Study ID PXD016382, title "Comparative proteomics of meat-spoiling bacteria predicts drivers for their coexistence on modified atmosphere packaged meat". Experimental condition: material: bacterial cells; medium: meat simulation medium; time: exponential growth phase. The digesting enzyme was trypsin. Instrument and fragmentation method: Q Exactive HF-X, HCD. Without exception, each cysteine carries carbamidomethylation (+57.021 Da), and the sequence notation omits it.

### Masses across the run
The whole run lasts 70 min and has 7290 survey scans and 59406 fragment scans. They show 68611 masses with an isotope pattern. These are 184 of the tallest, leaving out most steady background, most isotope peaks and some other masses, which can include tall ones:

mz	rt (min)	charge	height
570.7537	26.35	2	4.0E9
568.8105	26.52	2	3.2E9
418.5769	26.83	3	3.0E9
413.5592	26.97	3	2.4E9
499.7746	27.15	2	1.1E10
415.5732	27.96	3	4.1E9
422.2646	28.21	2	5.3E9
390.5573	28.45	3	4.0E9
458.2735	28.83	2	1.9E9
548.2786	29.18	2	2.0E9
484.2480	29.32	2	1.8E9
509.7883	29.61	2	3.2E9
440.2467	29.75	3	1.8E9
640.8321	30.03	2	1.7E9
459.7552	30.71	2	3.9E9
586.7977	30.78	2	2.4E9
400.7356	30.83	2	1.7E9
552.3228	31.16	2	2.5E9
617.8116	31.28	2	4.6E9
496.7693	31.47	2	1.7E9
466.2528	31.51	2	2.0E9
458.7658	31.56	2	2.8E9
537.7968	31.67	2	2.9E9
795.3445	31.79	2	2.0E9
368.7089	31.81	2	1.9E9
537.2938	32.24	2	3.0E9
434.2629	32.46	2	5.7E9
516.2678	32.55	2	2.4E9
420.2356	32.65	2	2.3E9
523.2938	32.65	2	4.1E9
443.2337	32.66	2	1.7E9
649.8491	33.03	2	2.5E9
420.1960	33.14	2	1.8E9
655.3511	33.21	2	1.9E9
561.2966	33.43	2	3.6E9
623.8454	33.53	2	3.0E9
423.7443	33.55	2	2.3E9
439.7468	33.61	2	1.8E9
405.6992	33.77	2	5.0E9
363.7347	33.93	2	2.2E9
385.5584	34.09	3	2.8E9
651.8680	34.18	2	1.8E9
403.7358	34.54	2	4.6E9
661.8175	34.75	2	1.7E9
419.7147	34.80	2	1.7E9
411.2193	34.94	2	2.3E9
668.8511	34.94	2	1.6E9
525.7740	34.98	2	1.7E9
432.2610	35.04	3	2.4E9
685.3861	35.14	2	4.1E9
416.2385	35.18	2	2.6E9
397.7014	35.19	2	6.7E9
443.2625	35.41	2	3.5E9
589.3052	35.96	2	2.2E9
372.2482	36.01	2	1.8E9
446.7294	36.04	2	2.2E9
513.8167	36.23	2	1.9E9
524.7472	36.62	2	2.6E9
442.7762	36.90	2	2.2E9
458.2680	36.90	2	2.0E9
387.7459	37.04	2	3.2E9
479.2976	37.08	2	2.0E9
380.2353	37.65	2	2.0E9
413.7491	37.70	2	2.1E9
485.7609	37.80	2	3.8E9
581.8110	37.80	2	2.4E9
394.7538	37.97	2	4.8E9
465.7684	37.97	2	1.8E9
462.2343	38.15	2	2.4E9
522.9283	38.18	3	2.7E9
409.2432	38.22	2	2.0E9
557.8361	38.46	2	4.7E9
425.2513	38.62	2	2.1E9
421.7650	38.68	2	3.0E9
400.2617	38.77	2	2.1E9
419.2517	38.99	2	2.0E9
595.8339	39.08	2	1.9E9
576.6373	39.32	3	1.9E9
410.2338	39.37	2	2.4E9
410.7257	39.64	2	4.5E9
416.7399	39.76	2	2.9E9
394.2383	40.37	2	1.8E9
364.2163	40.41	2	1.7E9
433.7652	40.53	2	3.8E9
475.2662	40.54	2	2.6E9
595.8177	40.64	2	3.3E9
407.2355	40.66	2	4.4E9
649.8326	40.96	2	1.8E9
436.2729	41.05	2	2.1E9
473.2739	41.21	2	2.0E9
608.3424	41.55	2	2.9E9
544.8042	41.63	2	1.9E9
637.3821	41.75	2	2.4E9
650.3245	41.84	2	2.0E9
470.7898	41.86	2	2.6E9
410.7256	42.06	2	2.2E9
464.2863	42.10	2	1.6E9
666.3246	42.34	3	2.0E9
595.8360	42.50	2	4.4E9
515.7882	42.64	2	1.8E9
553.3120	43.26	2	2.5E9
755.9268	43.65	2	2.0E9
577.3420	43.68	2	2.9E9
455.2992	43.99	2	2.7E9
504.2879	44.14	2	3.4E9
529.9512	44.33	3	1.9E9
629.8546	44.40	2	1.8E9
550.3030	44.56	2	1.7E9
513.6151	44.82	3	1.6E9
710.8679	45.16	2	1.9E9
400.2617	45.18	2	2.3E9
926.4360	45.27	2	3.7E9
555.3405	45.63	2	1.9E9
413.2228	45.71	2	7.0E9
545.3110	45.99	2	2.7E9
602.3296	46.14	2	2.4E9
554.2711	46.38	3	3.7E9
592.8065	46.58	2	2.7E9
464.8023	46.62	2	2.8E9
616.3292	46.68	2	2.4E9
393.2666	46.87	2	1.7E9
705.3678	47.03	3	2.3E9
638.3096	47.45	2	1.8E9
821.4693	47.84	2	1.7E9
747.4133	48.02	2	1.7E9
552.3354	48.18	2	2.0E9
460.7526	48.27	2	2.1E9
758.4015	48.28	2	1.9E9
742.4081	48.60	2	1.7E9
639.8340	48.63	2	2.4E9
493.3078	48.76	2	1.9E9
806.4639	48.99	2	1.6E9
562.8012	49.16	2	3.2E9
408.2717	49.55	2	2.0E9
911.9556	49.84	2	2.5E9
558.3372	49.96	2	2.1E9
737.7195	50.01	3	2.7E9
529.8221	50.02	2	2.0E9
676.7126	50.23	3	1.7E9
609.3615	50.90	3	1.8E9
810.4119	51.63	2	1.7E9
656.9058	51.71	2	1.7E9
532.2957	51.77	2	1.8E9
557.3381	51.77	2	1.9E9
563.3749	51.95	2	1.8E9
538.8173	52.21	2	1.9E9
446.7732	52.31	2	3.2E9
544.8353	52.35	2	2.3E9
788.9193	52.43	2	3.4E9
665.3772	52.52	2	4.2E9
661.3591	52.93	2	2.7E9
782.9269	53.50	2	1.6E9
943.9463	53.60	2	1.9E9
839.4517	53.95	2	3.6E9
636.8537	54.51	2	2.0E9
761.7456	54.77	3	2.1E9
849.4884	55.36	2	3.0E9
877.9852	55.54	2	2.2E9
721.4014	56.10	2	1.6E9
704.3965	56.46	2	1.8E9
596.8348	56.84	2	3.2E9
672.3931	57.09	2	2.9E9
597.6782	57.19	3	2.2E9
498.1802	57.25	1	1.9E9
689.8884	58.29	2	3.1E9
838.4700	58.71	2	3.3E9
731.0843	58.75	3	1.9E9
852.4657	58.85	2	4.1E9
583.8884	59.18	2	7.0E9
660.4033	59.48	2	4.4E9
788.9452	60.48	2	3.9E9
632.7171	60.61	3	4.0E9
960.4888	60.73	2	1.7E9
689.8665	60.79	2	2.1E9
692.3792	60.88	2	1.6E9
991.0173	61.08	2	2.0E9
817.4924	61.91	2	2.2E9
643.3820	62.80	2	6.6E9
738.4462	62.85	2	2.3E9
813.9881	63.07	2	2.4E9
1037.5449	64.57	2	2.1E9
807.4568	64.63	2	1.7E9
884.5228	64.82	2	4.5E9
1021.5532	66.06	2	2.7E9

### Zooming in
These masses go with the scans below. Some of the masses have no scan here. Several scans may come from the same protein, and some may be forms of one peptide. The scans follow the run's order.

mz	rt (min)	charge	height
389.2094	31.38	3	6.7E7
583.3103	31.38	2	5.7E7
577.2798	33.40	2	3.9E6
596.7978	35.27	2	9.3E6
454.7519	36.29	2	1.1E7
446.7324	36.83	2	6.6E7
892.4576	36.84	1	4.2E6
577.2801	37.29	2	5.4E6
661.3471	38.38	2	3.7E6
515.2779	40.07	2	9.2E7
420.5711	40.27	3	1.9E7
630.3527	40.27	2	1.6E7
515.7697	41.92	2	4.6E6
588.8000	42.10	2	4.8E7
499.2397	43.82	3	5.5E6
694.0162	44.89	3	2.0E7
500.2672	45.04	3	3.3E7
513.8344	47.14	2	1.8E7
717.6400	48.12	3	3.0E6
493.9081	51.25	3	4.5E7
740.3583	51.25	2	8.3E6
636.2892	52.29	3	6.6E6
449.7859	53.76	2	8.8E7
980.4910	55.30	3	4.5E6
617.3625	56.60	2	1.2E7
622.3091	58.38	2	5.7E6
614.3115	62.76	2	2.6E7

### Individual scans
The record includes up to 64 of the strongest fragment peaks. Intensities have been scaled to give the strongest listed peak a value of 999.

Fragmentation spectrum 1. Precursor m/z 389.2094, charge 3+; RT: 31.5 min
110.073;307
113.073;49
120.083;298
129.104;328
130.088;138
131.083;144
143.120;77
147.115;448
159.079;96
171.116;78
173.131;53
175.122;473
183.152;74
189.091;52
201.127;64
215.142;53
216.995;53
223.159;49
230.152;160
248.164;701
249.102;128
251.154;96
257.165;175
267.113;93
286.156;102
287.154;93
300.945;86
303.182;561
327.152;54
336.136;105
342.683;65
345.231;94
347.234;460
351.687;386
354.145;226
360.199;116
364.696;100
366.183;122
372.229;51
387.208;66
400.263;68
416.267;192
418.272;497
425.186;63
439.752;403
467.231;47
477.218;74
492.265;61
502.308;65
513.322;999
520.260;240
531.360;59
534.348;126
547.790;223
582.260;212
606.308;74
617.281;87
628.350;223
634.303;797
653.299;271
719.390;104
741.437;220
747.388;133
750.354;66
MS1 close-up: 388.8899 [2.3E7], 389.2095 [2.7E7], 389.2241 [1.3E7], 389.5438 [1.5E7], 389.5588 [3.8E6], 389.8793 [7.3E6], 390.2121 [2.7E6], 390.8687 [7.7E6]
Assigned peaks: 513.322 [y4] | 303.182 [y2] | 175.122 [y1] | 439.752 [y7++] | 110.073 [Imm-H] | 653.299 [b6] | 520.260 [b5-H2O] | 354.145 [int SEH] | 547.790 [y9++] | 628.350 [y5] | 741.437 [y6] | 416.267 [y3] | 257.165 [y4++] | 131.083 [a2] | 366.183 [int HLD] | 336.136 [int SEH-H2O] | 286.156 [y2-NH3] | 159.079 [b2] | 750.354 [b7] | 425.186 [b4] | 327.152 [b6++] | 467.231 [int SEHL]
Assignment: ASEHLDPIQR - 99%
From: asparagine synthase (glutamine-hydrolyzing) (asnB, A0A1D2LRT6)

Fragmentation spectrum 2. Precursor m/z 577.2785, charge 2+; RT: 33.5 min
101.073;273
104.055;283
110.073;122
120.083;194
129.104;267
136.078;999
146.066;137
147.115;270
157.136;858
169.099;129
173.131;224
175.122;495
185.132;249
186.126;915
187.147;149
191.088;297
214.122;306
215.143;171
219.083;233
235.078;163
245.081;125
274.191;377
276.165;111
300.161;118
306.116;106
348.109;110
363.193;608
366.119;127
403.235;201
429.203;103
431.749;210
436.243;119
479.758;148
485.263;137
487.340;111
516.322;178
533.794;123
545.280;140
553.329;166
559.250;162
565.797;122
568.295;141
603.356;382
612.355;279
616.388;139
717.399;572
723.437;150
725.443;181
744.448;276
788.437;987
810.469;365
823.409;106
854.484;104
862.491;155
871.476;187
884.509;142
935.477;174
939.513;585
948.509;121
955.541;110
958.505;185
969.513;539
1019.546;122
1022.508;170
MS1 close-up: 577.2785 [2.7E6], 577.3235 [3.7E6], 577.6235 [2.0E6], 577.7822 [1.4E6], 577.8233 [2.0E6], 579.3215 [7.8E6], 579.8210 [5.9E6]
Assigned peaks: 788.437 [y7] | 717.399 [y6] | 175.122 [y1] | 603.356 [y5] | 274.191 [y2] | 191.088 [a2] | 104.055 [Imm-M] | 219.083 [b2] | 403.235 [y3] | 871.476 [y8-CH4SO] | 958.505 [y9-CH4SO] | 516.322 [y4] | 935.477 [y8] | 1022.508 [y9] | 545.280 [parent-CH4SO++] | 366.119 [b3] | 348.109 [b3-H2O] | 306.116 [int SM(ox)A]
Assignment: MSM(ox)ANSLEVR - 98%
From: asparagine synthase (glutamine-hydrolyzing) (asnB, A0A1D2LRT6)
Further peaks fit a co-eluting peptide: YGQSFQAGM(ox)GAEAIKR, charge 3, m/z 577.29; its peaks: 487.340 [y4] | 616.388 [y5] | 744.448 [y7] | 948.509 [y9] | 1019.546 [y10]

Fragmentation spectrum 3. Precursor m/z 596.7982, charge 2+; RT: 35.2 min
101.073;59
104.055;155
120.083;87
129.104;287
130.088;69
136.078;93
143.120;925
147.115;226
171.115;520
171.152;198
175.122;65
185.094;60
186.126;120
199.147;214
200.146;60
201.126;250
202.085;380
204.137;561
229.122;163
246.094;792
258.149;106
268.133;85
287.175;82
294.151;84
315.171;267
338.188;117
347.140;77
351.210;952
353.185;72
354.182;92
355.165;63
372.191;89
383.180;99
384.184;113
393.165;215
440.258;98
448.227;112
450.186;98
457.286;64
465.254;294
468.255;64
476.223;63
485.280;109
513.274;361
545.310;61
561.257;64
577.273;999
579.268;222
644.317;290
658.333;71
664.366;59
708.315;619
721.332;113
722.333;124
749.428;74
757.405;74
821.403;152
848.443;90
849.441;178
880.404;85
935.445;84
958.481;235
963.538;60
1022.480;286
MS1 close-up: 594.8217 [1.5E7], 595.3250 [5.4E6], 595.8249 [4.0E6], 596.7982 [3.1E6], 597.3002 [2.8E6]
Assigned peaks: 577.273 [y5] | 143.120 [a2] | 708.315 [y6] | 171.115 [b2] | 513.274 [y5-CH4SO] | 644.317 [y6-CH4SO] | 129.104 [y1-H2O] | 1022.480 [y9] | 315.171 [int SNI] | 958.481 [y9-CH4SO] | 147.115 [y1] | 104.055 [Imm-M] | 821.403 [y7] | 485.280 [b5] | 258.149 [b3] | 354.182 [b4-H2O] | 372.191 [b4] | 935.445 [y8] | 294.151 [y2] | 287.175 [y3-CH4SO] | 757.405 [y7-CH4SO] | 130.088 [y1-NH3] | 468.255 [b5-NH3] | 457.286 [a5] | 355.165 [b4-NH3]
Assignment: AVSNIMPEGM(ox)K - 99%
From: asparagine synthase (glutamine-hydrolyzing) (asnB, A0A1D2LRT6)

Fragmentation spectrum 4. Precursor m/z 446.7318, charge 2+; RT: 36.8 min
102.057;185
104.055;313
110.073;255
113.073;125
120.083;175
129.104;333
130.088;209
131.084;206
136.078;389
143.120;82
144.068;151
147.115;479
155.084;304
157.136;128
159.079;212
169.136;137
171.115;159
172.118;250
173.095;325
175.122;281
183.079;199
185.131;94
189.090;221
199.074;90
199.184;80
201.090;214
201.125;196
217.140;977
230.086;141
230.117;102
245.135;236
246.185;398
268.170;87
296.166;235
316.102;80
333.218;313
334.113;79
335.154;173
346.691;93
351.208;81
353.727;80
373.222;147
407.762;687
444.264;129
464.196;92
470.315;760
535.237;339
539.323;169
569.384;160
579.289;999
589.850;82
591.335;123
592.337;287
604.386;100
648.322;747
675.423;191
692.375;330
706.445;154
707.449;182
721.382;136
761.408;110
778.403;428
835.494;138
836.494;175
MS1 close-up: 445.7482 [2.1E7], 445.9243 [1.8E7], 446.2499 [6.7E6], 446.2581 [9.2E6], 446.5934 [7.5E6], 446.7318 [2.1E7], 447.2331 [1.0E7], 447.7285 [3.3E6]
Assigned peaks: 579.289 [y5] | 147.115 [y1] | 246.185 [y2] | 129.104 [y1-H2O] | 692.375 [y6] | 173.095 [a2] | 104.055 [Imm-M] | 333.218 [y3] | 296.166 [b3-H2O] | 201.090 [b2] | 130.088 [y1-NH3] | 183.079 [b2-H2O] | 102.057 [a1] | 346.691 [y6++] | 316.102 [int MDS-H2O] | 334.113 [int MDS]
Assignment: EALMDSVK - 95%
From: asparagine synthase (glutamine-hydrolyzing) (asnB, A0A1D2LRT6)
Further peaks fit a co-eluting peptide: ASTGAIEHVPVVR, charge 3, m/z 445.92; its peaks: 159.079 [b2] | 175.122 [y1] | 470.315 [y4] | 569.384 [y5] | 706.445 [y6] | 835.494 [y7]

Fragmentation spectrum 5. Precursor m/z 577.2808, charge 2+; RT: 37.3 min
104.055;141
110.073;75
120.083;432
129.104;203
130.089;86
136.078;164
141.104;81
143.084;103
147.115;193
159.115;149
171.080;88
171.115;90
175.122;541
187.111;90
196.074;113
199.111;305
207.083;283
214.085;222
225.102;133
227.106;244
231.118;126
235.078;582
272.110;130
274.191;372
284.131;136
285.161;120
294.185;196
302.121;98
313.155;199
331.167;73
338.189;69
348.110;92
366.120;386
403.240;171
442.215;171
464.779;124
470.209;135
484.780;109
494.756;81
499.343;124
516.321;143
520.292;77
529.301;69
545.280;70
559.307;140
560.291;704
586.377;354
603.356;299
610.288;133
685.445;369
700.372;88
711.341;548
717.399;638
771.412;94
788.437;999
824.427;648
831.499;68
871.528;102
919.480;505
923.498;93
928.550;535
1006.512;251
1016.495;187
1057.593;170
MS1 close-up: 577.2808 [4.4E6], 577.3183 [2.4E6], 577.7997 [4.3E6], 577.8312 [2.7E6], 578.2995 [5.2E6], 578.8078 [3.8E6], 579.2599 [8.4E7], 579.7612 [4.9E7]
Same precursor as scan 2, but 4 min later. A modification may sit on another residue here, which would move the fragments between the two sites. Recurring here: scan 2's b3, y1, y2, y3, y4, y5, y6 and y7.
Assigned peaks: 788.437 [y7] | 717.399 [y6] | 235.078 [b2] | 175.122 [y1] | 919.480 [y8] | 366.120 [b3] | 274.191 [y2] | 603.356 [y5] | 207.083 [a2] | 1006.512 [y9] | 403.240 [y3] | 516.321 [y4] | 104.055 [Imm-M] | 302.121 [b3-CH4SO] | 771.412 [y7-NH3] | 348.110 [b3-H2O] | 171.080 [b2-CH4SO] | 700.372 [y6-NH3] | 494.756 [y9-H2O++] | 545.280 [parent-CH4SO++]
Assignment: M(ox)SMANSLEVR - 99%
From: asparagine synthase (glutamine-hydrolyzing) (asnB, A0A1D2LRT6)
Further peaks fit a co-eluting peptide: GSSVITNSDFK, charge 2, m/z 577.80; its peaks: 147.115 [y1] | 294.185 [y2] | 331.167 [b4] | 610.288 [y5] | 711.341 [y6] | 824.427 [y7] | 923.498 [y8]

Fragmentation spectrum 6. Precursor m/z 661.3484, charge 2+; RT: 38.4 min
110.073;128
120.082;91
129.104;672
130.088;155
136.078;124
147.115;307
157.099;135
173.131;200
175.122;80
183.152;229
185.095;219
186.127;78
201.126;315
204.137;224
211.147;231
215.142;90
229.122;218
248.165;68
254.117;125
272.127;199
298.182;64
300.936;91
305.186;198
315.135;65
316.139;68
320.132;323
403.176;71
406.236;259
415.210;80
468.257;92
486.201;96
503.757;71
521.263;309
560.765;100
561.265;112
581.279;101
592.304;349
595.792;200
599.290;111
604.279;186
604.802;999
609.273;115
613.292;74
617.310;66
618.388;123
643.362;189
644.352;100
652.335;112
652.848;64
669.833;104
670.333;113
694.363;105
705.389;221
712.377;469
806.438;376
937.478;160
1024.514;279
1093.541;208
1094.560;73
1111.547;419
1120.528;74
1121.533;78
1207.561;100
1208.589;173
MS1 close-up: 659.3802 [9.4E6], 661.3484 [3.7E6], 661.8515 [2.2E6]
Assigned peaks: 604.802 [y12++] | 129.104 [y1-H2O] | 712.377 [b7-H2O] | 1111.547 [y11] | 806.438 [y8] | 592.304 [y6] | 320.132 [int SMT] | 521.263 [y5] | 147.115 [y1] | 1024.514 [y10] | 406.236 [y4] | 211.147 [b2] | 183.152 [a2] | 705.389 [y7] | 185.095 [int PS] | 1093.541 [y11-H2O] | 272.127 [int PSS] | 937.478 [y9] | 130.088 [y1-NH3] | 157.099 [int PS-CO] | 254.117 [int PSS-H2O] | 652.335 [parent-H2O++] | 599.290 [b6-H2O] | 215.142 [int TI] | 503.757 [y10-H2O++] | 248.165 [y2] | 617.310 [b6] | 298.182 [b3]
Assignment: IPSSMTIAN(deam)GTTK - 99%
From: asparagine synthase (glutamine-hydrolyzing) (asnB, A0A1D2LRT6)

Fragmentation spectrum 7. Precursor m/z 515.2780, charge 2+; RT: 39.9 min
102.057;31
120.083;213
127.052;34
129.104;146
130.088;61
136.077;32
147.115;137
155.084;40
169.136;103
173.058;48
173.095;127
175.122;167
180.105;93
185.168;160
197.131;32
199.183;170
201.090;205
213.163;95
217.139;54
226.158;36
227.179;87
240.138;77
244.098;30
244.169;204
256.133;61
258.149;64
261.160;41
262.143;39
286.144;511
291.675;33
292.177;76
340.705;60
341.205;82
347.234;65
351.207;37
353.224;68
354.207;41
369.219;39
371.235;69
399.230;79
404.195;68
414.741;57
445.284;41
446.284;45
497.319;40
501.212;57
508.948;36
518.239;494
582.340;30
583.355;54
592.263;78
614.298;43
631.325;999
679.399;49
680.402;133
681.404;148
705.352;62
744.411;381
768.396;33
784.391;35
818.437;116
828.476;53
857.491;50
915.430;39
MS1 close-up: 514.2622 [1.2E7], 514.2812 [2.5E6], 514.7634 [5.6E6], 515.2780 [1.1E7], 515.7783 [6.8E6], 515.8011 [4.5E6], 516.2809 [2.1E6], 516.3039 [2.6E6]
Assigned peaks: 631.325 [y5] | 286.144 [b3] | 518.239 [y4] | 744.411 [y6] | 199.183 [int LL-CO] | 175.122 [y1] | 227.179 [int LL] | 399.230 [b4] | 371.235 [a4] | 404.195 [y3] | 258.149 [a3] | 501.212 [y4-NH3] | 857.491 [y7] | 173.058 [b2] | 614.298 [y5-NH3]
Assignment: GDLLLNNDR - 99%
From: asparagine synthase (glutamine-hydrolyzing) (asnB, A0A1D2LRT6)

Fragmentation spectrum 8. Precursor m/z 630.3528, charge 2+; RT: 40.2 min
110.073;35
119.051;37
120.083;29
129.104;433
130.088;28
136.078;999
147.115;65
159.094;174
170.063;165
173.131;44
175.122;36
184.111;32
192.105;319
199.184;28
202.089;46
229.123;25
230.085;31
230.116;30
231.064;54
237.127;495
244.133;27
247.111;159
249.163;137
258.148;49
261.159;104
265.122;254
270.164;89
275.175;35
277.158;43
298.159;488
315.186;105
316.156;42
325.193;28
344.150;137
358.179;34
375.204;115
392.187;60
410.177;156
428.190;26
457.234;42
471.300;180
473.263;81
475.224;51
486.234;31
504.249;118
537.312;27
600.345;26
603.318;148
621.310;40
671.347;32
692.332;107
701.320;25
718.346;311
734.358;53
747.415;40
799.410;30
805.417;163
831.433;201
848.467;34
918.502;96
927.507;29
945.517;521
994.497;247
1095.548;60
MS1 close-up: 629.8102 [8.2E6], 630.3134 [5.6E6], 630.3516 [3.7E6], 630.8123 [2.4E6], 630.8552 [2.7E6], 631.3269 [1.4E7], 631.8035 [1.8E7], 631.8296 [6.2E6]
Assigned peaks: 945.517 [y8] | 298.159 [b2-NH3] | 129.104 [y1-H2O] | 831.433 [y7-NH3] | 471.300 [y4] | 159.094 [Imm-W] | 315.186 [b2] | 473.263 [y8++] | 147.115 [y1] | 475.224 [int PTFE] | 258.148 [y2-NH3] | 747.415 [y6] | 275.175 [y2] | 848.467 [y7] | 671.347 [int PTFEPV] | 927.507 [y8-H2O] | 120.083 [Imm-F] | 325.193 [int PVQ] | 130.088 [y1-NH3] | 537.312 [y9++] | 600.345 [y5]
Assignment: WKPTFEPVQK - 99%
From: asparagine synthase (glutamine-hydrolyzing) (asnB, A0A1D2LRT6)

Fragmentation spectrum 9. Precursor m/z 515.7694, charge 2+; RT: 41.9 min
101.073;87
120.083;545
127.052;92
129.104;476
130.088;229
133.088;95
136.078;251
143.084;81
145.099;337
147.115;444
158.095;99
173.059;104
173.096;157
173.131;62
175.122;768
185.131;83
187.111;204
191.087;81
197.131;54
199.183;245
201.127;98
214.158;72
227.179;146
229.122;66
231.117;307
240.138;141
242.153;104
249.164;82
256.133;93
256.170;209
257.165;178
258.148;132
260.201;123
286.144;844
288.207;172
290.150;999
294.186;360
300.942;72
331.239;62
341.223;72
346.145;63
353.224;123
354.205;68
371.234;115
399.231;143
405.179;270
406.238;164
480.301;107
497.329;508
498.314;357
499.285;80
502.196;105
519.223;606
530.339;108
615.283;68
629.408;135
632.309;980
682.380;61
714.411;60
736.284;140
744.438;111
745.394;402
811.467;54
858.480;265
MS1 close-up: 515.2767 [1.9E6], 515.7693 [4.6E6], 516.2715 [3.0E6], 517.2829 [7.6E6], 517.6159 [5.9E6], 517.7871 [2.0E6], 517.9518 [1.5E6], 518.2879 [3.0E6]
Compared with scan 7, the neutral mass is about 0.98 Da heavier. Shared peaks include scan 7's b2, b3, b4 and y1. Shifted by that mass: that scan's y3 to 405.179, y4 to 519.223, y5 to 632.309, y6 to 745.394, y7 to 858.480.
Assigned peaks: 290.150 [y2] | 632.309 [y5] | 286.144 [b3] | 175.122 [y1] | 519.223 [y4] | 745.394 [y6] | 405.179 [y3] | 858.480 [y7] | 199.183 [int LL-CO] | 227.179 [int LL] | 399.231 [b4] | 258.148 [a3] | 371.234 [a4] | 502.196 [y4-NH3] | 173.059 [b2] | 158.095 [y1-NH3] | 201.127 [int DL-CO] | 341.223 [int LLN] | 615.283 [y5-NH3] | 229.122 [int DL]
Assignment: GDLLLNN(deam)DR - 99%
From: asparagine synthase (glutamine-hydrolyzing) (asnB, A0A1D2LRT6)

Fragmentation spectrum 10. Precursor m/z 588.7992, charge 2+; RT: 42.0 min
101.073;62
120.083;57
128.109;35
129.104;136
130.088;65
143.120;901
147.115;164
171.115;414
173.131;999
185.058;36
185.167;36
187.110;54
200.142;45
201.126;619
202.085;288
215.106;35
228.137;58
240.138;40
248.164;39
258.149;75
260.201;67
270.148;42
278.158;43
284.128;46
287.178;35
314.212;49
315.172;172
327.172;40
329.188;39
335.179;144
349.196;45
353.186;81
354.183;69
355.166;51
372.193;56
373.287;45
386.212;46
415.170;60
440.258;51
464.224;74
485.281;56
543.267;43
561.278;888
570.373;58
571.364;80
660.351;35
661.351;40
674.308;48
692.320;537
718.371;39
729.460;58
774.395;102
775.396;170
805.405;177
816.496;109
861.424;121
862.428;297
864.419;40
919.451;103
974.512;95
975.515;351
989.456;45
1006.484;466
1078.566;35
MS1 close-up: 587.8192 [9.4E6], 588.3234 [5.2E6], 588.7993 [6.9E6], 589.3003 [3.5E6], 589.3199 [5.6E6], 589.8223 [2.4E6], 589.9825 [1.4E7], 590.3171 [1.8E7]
Against scan 3, the neutral mass is about 16.00 Da lighter. The peaks in common include that scan's b2, b3, b4, b5 and y1. Shifted by that mass: that scan's y2 to 278.158, y5 to 561.278, y6 to 692.320, y7 to 805.405, y8 to 919.451.
Assigned peaks: 143.120 [a2] | 561.278 [y5] | 692.320 [y6] | 1006.484 [y9] | 171.115 [b2] | 202.085 [int SN] | 805.405 [y7] | 315.172 [int SNI] | 147.115 [y1] | 335.179 [y3] | 129.104 [y1-H2O] | 919.451 [y8] | 258.149 [b3] | 464.224 [y4] | 354.183 [b4-H2O] | 130.088 [y1-NH3] | 415.170 [int MPEG] | 228.137 [int NI] | 372.193 [b4] | 485.281 [b5] | 187.110 [int VS] | 355.166 [b4-NH3] | 674.308 [y6-H2O] | 284.128 [int PEG] | 989.456 [y9-NH3] | 200.142 [int NI-CO] | 543.267 [y5-H2O] | 278.158 [y2] | 240.138 [b3-H2O]
Assignment: AVSNIMPEGMK - 99%
From: asparagine synthase (glutamine-hydrolyzing) (asnB, A0A1D2LRT6)
Further peaks fit a co-eluting peptide: TVLSGGPVDAMK, charge 2, m/z 587.82; its peaks: 201.126 [b2] | 314.212 [b3] | 349.196 [y3] | 660.351 [y6] | 774.395 [y8] | 861.424 [y9] | 974.512 [y10]

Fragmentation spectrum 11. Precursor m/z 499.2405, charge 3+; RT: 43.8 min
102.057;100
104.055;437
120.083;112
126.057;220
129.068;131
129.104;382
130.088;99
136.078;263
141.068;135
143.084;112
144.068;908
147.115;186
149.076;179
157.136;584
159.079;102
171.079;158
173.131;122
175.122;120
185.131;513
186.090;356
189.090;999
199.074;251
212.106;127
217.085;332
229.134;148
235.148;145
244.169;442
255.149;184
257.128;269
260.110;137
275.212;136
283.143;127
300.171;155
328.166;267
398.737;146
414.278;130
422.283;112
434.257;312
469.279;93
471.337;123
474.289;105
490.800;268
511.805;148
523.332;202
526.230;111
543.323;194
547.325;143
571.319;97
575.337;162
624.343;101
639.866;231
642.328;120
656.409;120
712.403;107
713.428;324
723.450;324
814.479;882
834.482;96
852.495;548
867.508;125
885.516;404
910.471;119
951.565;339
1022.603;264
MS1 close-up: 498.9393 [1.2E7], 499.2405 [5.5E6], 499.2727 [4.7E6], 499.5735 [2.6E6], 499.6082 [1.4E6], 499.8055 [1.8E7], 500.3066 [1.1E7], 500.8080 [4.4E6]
Assigned peaks: 104.055 [Imm-M] | 136.078 [Imm-Y] | 575.337 [y4] | 229.134 [y3-NH3++] | 260.110 [b2] | 175.122 [y1] | 910.471 [y7-CH4SO] | 712.403 [y5] | 474.289 [y3]
Assignment: MQYVDM(ox)HTWLR - 90%
From: asparagine synthase (glutamine-hydrolyzing) (asnB, A0A1D2LRT6)
Further peaks fit a co-eluting peptide: IATGLEGLPK, charge 2, m/z 499.81; its peaks: 147.115 [y1] | 185.131 [b2] | 244.169 [y2] | 414.278 [y4] | 543.323 [y5] | 656.409 [y6] | 713.428 [y7] | 814.479 [y8] | 852.495 [b9] | 885.516 [y9]

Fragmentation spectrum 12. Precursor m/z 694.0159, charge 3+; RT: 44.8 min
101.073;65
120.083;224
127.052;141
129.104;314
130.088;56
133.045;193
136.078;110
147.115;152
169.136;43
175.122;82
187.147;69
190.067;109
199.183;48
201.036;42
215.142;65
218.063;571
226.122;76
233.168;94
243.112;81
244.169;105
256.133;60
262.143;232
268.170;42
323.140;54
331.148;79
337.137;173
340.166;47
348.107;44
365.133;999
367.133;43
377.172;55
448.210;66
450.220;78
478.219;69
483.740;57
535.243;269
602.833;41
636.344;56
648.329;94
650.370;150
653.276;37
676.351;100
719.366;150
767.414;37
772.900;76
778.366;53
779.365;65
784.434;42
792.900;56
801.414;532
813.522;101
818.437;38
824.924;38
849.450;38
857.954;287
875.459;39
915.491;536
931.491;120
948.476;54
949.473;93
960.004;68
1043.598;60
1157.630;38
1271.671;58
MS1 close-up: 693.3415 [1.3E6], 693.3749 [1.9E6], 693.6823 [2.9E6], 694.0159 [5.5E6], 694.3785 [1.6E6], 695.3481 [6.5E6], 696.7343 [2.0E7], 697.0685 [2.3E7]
Assigned peaks: 365.133 [b3] | 218.063 [b2] | 915.491 [y9] | 801.414 [y15++] | 129.104 [y1-H2O] | 857.954 [y16++] | 535.243 [b5] | 262.143 [y2] | 120.083 [Imm-F] | 133.045 [a1] | 337.137 [a3] | 147.115 [y1] | 719.366 [y7] | 931.491 [y17++] | 190.067 [a2] | 648.329 [y6] | 331.148 [int IGC] | 450.220 [a4] | 772.900 [b14++] | 478.219 [b4] | 960.004 [y18++] | 448.210 [y4] | 1271.671 [y12] | 130.088 [y1-NH3] | 636.344 [y12++] | 792.900 [y15-NH3++] | 377.172 [y3] | 268.170 [int PVA] | 849.450 [y16-NH3++] | 818.437 [y8] | 1157.630 [y11]
Assignment: CGFIGCINNKPVAISADDK via the M+1 peak - 99%
From: asparagine synthase (glutamine-hydrolyzing) (asnB, A0A1D2LRT6)

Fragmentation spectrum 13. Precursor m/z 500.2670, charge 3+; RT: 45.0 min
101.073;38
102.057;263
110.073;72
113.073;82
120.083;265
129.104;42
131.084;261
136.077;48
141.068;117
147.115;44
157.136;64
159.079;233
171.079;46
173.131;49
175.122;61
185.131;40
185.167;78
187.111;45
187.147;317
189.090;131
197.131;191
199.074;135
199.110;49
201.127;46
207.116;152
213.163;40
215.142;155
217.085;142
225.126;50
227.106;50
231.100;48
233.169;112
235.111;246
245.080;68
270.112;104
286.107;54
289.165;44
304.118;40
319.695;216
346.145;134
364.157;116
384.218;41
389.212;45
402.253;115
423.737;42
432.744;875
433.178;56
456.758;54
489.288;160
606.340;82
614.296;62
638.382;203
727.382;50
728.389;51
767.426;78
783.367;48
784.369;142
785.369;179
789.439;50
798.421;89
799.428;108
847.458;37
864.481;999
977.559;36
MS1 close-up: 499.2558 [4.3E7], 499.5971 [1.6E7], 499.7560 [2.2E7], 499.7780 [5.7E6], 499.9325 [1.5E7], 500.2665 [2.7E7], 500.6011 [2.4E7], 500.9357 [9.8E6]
Assigned peaks: 864.481 [y7] | 432.744 [y7++] | 120.083 [Imm-F] | 102.057 [Imm-E] | 131.084 [a2] | 235.111 [int SF] | 159.079 [b2] | 319.695 [y5++] | 638.382 [y5] | 489.288 [y8++] | 207.116 [int SF-CO] | 217.085 [int SE] | 199.074 [int SE-H2O] | 346.145 [int ESF-H2O] | 189.090 [int SE-CO] | 141.068 [b2-H2O] | 364.157 [int ESF] | 402.253 [y3] | 270.112 [b3-H2O] | 606.340 [y10++] | 767.426 [y6] | 185.167 [int VL-CO] | 110.073 [Imm-H] | 175.122 [y1] | 286.107 [int SES-H2O] | 227.106 [int PE] | 199.110 [int PE-CO] | 289.165 [y2] | 423.737 [y7-H2O++] | 384.218 [y6++] | 304.118 [int SES] | 213.163 [int VL] | 847.458 [y7-NH3] | 977.559 [y8]
Assignment: ASESFIPEHVLNR - 99%
From: asparagine synthase (glutamine-hydrolyzing) (asnB, A0A1D2LRT6)

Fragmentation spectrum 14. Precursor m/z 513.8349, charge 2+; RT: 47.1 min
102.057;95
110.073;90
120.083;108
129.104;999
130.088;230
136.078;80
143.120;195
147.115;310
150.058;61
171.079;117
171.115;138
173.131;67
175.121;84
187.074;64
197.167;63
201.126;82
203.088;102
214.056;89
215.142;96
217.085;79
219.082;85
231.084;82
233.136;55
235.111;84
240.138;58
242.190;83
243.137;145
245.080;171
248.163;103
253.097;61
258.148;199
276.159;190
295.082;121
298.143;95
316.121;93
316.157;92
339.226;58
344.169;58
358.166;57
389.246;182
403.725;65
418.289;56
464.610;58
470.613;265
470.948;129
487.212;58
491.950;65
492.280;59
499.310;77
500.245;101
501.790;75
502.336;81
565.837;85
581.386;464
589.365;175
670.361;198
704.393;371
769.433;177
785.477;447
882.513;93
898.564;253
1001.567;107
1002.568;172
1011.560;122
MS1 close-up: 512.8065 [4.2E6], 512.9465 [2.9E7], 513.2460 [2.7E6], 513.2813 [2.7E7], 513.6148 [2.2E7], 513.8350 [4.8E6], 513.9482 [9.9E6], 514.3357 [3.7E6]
Assigned peaks: 581.386 [y5] | 785.477 [y7] | 898.564 [y8] | 120.083 [Imm-F] | 175.121 [y1] | 242.190 [b2]
Assignment: KLGFPVPIR - 98%
From: asparagine synthase (glutamine-hydrolyzing) (asnB, A0A1D2LRT6)
Further peaks fit a co-eluting peptide: M(ox)M(ox)IKPSIDSLLEK, charge 3, m/z 512.95; its peaks: 147.115 [y1] | 276.159 [y2] | 295.082 [b2] | 389.246 [y3] | 589.365 [y5] | 704.393 [y6] | 1001.567 [y9]

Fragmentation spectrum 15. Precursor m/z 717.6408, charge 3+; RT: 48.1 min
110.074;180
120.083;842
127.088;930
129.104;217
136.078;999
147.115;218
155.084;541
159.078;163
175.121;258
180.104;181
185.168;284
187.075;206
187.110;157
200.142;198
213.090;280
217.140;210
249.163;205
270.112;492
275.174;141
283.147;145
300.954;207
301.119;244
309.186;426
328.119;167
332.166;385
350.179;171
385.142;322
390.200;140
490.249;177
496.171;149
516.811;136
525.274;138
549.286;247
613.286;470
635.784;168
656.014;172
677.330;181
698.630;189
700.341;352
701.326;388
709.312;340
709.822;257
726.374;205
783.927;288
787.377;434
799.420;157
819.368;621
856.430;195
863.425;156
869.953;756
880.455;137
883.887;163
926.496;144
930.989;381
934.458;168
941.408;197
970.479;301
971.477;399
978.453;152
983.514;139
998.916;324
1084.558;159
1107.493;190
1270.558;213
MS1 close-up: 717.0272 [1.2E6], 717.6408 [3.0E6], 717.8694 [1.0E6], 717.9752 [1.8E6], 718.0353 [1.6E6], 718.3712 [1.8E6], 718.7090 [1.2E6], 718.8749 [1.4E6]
Assigned peaks: 136.078 [Imm-Y] | 127.088 [a2] | 120.083 [Imm-F] | 819.368 [y13++] | 155.084 [b2] | 270.112 [b3] | 613.286 [y5] | 709.312 [y11++] | 998.916 [y16++] | 385.142 [b4] | 213.090 [int PD] | 175.121 [y1] | 549.286 [y5-CH4SO] | 1270.558 [y10] | 187.075 [int EG] | 726.374 [y6] | 941.408 [y15++] | 1107.493 [y9] | 698.630 [y17+++] | 110.074 [Imm-H] | 635.784 [y10++] | 328.119 [int PDD] | 159.078 [int EG-CO] | 883.887 [y14++] | 863.425 [y7] | 978.453 [y8] | 496.171 [b5-H2O]
Assignment: GPDDEGYFYEDHISM(ox)GFR - 99%
From: asparagine synthase (glutamine-hydrolyzing) (asnB, A0A1D2LRT6)

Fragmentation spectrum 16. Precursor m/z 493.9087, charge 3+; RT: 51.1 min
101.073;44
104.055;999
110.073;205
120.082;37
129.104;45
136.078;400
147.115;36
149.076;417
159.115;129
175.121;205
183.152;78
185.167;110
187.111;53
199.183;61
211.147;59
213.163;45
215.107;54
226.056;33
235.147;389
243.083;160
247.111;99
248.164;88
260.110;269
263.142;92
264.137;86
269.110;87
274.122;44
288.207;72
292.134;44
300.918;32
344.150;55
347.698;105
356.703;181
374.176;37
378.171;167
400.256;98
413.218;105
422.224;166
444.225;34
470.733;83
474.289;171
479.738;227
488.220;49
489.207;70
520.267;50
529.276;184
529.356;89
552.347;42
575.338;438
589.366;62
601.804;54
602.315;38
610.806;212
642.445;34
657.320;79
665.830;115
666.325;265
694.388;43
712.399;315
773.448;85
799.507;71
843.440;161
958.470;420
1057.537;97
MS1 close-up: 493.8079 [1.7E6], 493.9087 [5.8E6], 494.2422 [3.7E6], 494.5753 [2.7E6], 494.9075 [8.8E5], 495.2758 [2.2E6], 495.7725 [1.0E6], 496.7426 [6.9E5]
Relative to scan 11, the neutral mass is about 16.00 Da lighter. Shared peaks include that scan's b2, y1, y3, y4 and y5.
Assigned peaks: 104.055 [Imm-M] | 575.338 [y4] | 958.470 [y7] | 136.078 [Imm-Y] | 235.147 [int YV-CO] | 712.399 [y5] | 260.110 [b2] | 666.325 [y10-NH3++] | 479.738 [y7++] | 610.806 [y9++] | 110.073 [Imm-H] | 175.121 [y1] | 529.276 [y8++] | 356.703 [y5++] | 474.289 [y3] | 378.171 [int YVD] | 422.224 [y6++] | 843.440 [y6] | 243.083 [b2-NH3] | 665.830 [y10-H2O++] | 413.218 [y6-H2O++] | 347.698 [y5-H2O++] | 1057.537 [y8] | 263.142 [int YV] | 269.110 [int MH] | 264.137 [int QY-CO] | 470.733 [y7-H2O++] | 288.207 [y2] | 215.107 [int VD] | 601.804 [y9-H2O++] | 187.111 [int VD-CO] | 520.267 [y8-H2O++] | 101.073 [Imm-Q] | 292.134 [int QY] | 694.388 [y5-H2O]
Assignment: MQYVDMHTWLR - 99%
From: asparagine synthase (glutamine-hydrolyzing) (asnB, A0A1D2LRT6)

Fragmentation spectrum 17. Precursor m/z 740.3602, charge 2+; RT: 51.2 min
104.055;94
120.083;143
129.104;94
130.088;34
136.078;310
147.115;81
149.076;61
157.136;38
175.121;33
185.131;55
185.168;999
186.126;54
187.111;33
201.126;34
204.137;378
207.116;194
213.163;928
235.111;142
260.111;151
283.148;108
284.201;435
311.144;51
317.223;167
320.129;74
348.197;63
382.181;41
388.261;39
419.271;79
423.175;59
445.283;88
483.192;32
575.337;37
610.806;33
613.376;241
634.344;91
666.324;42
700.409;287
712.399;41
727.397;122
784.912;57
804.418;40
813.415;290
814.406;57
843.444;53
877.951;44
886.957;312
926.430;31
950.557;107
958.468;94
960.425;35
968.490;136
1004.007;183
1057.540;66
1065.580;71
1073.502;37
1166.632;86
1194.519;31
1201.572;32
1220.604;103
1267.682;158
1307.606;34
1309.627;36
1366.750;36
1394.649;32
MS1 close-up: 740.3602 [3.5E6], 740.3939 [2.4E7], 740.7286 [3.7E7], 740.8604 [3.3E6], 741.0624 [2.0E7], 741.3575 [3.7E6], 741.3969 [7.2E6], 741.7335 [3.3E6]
The same neutral mass as scan 16, in a different charge state and at about the same time. The peaks in common include that scan's b2, y1, y4, y5, y6, y7, y8 and y9++.
Assigned peaks: 136.078 [Imm-Y] | 260.111 [b2] | 1220.604 [y9] | 958.468 [y7] | 104.055 [Imm-M] | 1057.540 [y8] | 423.175 [b3] | 843.444 [y6] | 666.324 [y10-NH3++] | 712.399 [y5] | 575.337 [y4] | 175.121 [y1] | 610.806 [y9++]
Assignment: MQYVDMHTWLR - 90%
From: asparagine synthase (glutamine-hydrolyzing) (asnB, A0A1D2LRT6)

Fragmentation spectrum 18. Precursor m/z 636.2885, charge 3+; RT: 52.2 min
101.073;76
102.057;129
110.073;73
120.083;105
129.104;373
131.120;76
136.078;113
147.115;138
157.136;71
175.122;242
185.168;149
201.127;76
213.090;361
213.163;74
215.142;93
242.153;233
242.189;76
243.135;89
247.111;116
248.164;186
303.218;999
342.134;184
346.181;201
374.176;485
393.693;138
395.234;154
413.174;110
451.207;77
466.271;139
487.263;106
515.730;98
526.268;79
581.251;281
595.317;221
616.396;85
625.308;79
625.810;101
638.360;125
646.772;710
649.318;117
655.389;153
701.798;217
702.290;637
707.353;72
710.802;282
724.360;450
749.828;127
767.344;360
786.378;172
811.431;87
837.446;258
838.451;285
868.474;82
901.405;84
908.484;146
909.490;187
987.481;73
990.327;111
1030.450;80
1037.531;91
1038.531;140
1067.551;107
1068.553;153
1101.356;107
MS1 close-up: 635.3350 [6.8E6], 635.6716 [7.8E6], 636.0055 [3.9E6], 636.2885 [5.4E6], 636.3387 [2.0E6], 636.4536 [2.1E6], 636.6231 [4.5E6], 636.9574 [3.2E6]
Assigned peaks: 303.218 [y2] | 646.772 [y10++] | 702.290 [y11-NH3++] | 374.176 [b3] | 767.344 [y12++] | 710.802 [y11++] | 581.251 [y9++] | 175.122 [y1] | 242.153 [int LQ] | 701.798 [y11-H2O++] | 346.181 [a3] | 786.378 [y6] | 185.168 [int VL-CO] | 393.693 [y6++] | 102.057 [Imm-E] | 649.318 [y5] | 247.111 [a2] | 136.078 [Imm-Y] | 487.263 [b4] | 515.730 [y8++] | 901.405 [y7] | 1030.450 [y8] | 451.207 [y7++] | 101.073 [Imm-Q] | 213.163 [int VL] | 110.073 [Imm-H]
Assignment: (pyro)-QYVLQMMEDHCADKR - 99%
From: asparagine synthase (glutamine-hydrolyzing) (asnB, A0A1D2LRT6)

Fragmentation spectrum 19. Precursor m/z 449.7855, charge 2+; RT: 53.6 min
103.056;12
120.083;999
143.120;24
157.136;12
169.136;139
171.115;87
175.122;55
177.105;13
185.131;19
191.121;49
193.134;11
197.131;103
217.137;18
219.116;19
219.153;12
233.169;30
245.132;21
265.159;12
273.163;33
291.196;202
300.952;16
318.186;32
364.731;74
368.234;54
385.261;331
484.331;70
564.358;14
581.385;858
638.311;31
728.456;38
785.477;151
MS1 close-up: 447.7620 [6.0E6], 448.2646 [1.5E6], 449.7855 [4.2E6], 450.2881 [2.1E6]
Relative to scan 14, this peptide measures about 128.10 Da lighter. Shared peaks include that scan's y1, y5 and y7.
Assigned peaks: 120.083 [Imm-F] | 581.385 [y5] | 385.261 [y3] | 291.196 [y5++] | 785.477 [y7] | 169.136 [int PV-CO] | 197.131 [int PV] | 171.115 [b2] | 364.731 [y6++] | 484.331 [y4] | 175.122 [y1] | 368.234 [y3-NH3] | 728.456 [y6] | 318.186 [b3] | 143.120 [a2] | 245.132 [int FP] | 217.137 [int FP-CO] | 564.358 [y5-NH3]
Assignment: LGFPVPIR - 99%
From: asparagine synthase (glutamine-hydrolyzing) (asnB, A0A1D2LRT6)

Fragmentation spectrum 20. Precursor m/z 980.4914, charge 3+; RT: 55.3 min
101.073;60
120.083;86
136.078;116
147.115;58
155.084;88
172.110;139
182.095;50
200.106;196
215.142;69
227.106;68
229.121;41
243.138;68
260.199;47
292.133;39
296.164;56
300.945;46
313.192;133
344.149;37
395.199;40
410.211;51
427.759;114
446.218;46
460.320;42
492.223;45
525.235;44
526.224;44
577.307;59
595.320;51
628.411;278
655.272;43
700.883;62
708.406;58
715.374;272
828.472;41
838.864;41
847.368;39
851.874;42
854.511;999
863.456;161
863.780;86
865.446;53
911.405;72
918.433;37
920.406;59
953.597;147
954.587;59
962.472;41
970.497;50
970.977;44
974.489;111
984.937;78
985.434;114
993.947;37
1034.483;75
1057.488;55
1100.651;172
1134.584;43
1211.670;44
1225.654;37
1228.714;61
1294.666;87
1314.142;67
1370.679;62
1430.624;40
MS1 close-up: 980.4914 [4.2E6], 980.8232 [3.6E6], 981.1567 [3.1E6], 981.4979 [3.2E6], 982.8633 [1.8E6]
Assigned peaks: 854.511 [y8] | 628.411 [y6] | 200.106 [b2] | 1100.651 [y10] | 172.110 [a2] | 313.192 [b3] | 136.078 [Imm-Y] | 985.434 [b16-NH3++] | 427.759 [y8++] | 974.489 [parent-H2O+++] | 120.083 [Imm-F] | 984.937 [b16-H2O++] | 1034.483 [b17-H2O++] | 911.405 [b15-H2O++] | 227.106 [int PE] | 1314.142 [y22++] | 1370.679 [y23++] | 1228.714 [y11] | 101.073 [a1] | 920.406 [b15++] | 147.115 [y1] | 296.164 [b3-NH3] | 595.320 [int PEPASI] | 410.211 [b4-H2O] | 182.095 [b2-H2O] | 970.497 [y16++] | 260.199 [y2] | 526.224 [b5-NH3] | 525.235 [b5-H2O] | 655.272 [b6-NH3] | 1134.584 [y19++] | 460.320 [y4] | 229.121 [int ID] | 395.199 [int PEPA] | 1430.624 [b12-NH3] | 292.133 [int YQ] | 847.368 [b14-H2O++] | 993.947 [b16++] | 344.149 [int IDD]
Assignment: QAIDDESLQHYM(ox)TYQFVPEPASIIK - 99%
From: asparagine synthase (glutamine-hydrolyzing) (asnB, A0A1D2LRT6)

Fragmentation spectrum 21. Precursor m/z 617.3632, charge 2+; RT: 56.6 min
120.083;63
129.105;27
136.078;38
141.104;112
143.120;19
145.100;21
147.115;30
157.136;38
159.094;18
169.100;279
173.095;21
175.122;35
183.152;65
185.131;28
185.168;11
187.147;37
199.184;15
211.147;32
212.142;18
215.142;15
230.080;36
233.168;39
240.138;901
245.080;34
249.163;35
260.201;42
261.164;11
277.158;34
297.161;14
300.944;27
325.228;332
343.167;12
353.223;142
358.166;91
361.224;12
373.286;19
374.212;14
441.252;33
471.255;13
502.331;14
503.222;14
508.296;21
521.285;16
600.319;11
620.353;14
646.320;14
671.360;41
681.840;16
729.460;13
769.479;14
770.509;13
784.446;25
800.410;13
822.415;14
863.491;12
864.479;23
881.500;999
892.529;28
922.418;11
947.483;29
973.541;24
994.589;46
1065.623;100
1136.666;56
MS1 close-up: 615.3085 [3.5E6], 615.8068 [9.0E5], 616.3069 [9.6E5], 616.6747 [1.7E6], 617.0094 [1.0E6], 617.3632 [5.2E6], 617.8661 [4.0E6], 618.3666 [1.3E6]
Assigned peaks: 881.500 [y7] | 240.138 [b3] | 325.228 [a4] | 169.100 [b2] | 353.223 [b4] | 141.104 [a2] | 1065.623 [y9] | 183.152 [int IP-CO] | 120.083 [Imm-F] | 1136.666 [y10] | 994.589 [y8] | 671.360 [y5] | 136.078 [Imm-Y] | 157.136 [int AI-CO] | 175.122 [y1] | 249.163 [int LY-CO] | 277.158 [int LY] | 441.252 [y7++] | 211.147 [int IP] | 185.131 [int AI] | 784.446 [y6] | 864.479 [y7-NH3] | 508.296 [y4] | 212.142 [a3] | 521.285 [int PLYF] | 620.353 [int PLYFV] | 374.212 [int PLY] | 863.491 [y7-H2O] | 361.224 [y3]
Assignment: PAAIPLYFVSR - 99%
From: asparagine synthase (glutamine-hydrolyzing) (asnB, A0A1D2LRT6)

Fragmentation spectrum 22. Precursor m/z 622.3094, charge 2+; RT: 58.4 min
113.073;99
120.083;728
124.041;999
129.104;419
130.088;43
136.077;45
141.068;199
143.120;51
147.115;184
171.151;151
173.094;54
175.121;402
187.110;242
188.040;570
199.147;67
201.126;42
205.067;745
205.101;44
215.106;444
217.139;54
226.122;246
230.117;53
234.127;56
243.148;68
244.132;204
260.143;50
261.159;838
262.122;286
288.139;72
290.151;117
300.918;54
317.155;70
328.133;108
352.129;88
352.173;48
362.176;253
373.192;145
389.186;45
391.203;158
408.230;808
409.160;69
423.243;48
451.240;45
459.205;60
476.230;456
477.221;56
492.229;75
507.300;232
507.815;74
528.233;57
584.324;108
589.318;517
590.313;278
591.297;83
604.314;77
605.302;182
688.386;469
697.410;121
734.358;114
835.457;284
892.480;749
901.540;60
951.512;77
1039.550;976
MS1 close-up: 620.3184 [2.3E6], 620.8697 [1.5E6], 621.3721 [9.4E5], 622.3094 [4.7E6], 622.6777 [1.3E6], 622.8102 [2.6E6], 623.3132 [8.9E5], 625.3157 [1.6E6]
Assigned peaks: 1039.550 [y8] | 892.480 [y7] | 205.067 [b2] | 120.083 [Imm-F] | 589.318 [y4] | 688.386 [y5] | 476.230 [y3] | 175.121 [y1] | 835.457 [y6] | 590.313 [parent-CH4SO++] | 141.068 [b2-CH4SO] | 290.151 [y2] | 591.297 [b6-CH4SO] | 492.229 [b5-CH4SO] | 288.139 [b3-CH4SO] | 409.160 [b4] | 459.205 [y3-NH3] | 352.173 [int FGF] | 451.240 [int FGFV]
Assignment: GM(ox)FGFVIWDR - 99%
From: asparagine synthase (glutamine-hydrolyzing) (asnB, A0A1D2LRT6)

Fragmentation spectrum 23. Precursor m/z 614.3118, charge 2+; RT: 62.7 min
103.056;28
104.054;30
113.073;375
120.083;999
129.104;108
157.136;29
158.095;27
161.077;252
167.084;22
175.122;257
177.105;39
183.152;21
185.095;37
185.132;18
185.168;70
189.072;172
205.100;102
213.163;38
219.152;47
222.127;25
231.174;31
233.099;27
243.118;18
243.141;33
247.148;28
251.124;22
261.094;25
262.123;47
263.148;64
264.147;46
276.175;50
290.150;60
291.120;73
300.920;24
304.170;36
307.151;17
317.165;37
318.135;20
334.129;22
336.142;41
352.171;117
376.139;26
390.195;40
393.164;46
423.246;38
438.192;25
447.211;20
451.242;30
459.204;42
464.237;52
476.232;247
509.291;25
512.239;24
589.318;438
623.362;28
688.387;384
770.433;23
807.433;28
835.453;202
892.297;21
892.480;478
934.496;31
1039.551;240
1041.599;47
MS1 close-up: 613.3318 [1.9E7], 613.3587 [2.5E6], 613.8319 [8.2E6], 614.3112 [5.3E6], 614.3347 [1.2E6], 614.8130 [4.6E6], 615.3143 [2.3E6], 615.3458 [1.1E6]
Relative to scan 22, this peptide measures about 16.00 Da lighter. Shared peaks include scan 22's y1, y2, y3, y4, y5, y6, y7 and y8. Moved by the same mass: scan 22's b2 to 189.072, b4 to 393.164.
Assigned peaks: 120.083 [Imm-F] | 892.480 [y7] | 589.318 [y4] | 688.387 [y5] | 175.122 [y1] | 161.077 [a2] | 476.232 [y3] | 1039.551 [y8] | 835.453 [y6] | 189.072 [b2] | 352.171 [int FGF] | 205.100 [int FG] | 185.168 [int VI-CO] | 290.150 [y2] | 219.152 [int FV-CO] | 393.164 [b4] | 459.204 [y3-NH3] | 336.142 [b3] | 177.105 [int FG-CO] | 213.163 [int VI] | 304.170 [int GFV] | 451.242 [int FGFV] | 104.054 [Imm-M] | 247.148 [int FV] | 158.095 [y1-NH3] | 318.135 [b3-H2O]
Assignment: GMFGFVIWDR - 99%
From: asparagine synthase (glutamine-hydrolyzing) (asnB, A0A1D2LRT6)

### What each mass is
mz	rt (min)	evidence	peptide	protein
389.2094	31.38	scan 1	ASEHLDPIQR	asnB
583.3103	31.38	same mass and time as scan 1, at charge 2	ASEHLDPIQR	asnB
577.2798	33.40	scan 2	MSM(ox)ANSLEVR	asnB
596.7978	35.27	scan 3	AVSNIMPEGM(ox)K	asnB
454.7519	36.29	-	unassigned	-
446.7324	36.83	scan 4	EALMDSVK	asnB
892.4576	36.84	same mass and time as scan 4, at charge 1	EALMDSVK	asnB
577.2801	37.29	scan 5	M(ox)SMANSLEVR	asnB
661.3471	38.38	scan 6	IPSSMTIAN(deam)GTTK	asnB
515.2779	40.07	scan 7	GDLLLNNDR	asnB
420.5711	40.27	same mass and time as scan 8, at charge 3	WKPTFEPVQK	asnB
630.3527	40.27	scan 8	WKPTFEPVQK	asnB
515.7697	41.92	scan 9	GDLLLNN(deam)DR	asnB
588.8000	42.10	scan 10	AVSNIMPEGMK	asnB
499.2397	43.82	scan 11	MQYVDM(ox)HTWLR	asnB
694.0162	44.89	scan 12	CGFIGCINNKPVAISADDK via the M+1 peak	asnB
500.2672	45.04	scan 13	ASESFIPEHVLNR	asnB
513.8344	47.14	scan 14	KLGFPVPIR	asnB
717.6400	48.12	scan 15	GPDDEGYFYEDHISM(ox)GFR	asnB
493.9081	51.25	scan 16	MQYVDMHTWLR	asnB
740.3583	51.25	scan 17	MQYVDMHTWLR	asnB
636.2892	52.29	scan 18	(pyro)-QYVLQMMEDHCADKR	asnB
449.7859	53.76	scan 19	LGFPVPIR	asnB
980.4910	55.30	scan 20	QAIDDESLQHYM(ox)TYQFVPEPASIIK	asnB
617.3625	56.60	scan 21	PAAIPLYFVSR	asnB
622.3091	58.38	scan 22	GM(ox)FGFVIWDR	asnB
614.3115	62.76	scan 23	GMFGFVIWDR	asnB

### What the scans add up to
- Scans 1, 2, 3, 4, 5, 6, 7, 8, 9, 10, 11, 12, 13, 14, 15, 16, 17, 18, 19, 20, 21, 22 and 23: 17 peptides of asparagine synthase (glutamine-hydrolyzing) (asnB, A0A1D2LRT6). These scans cover residues 2-20, 34-51, 123-132, 174-198, 223-232, 243-250, 340-350, 397-407, 458-497, 512-524, 530-542, 544-552 and 579-593 of its 633 residues.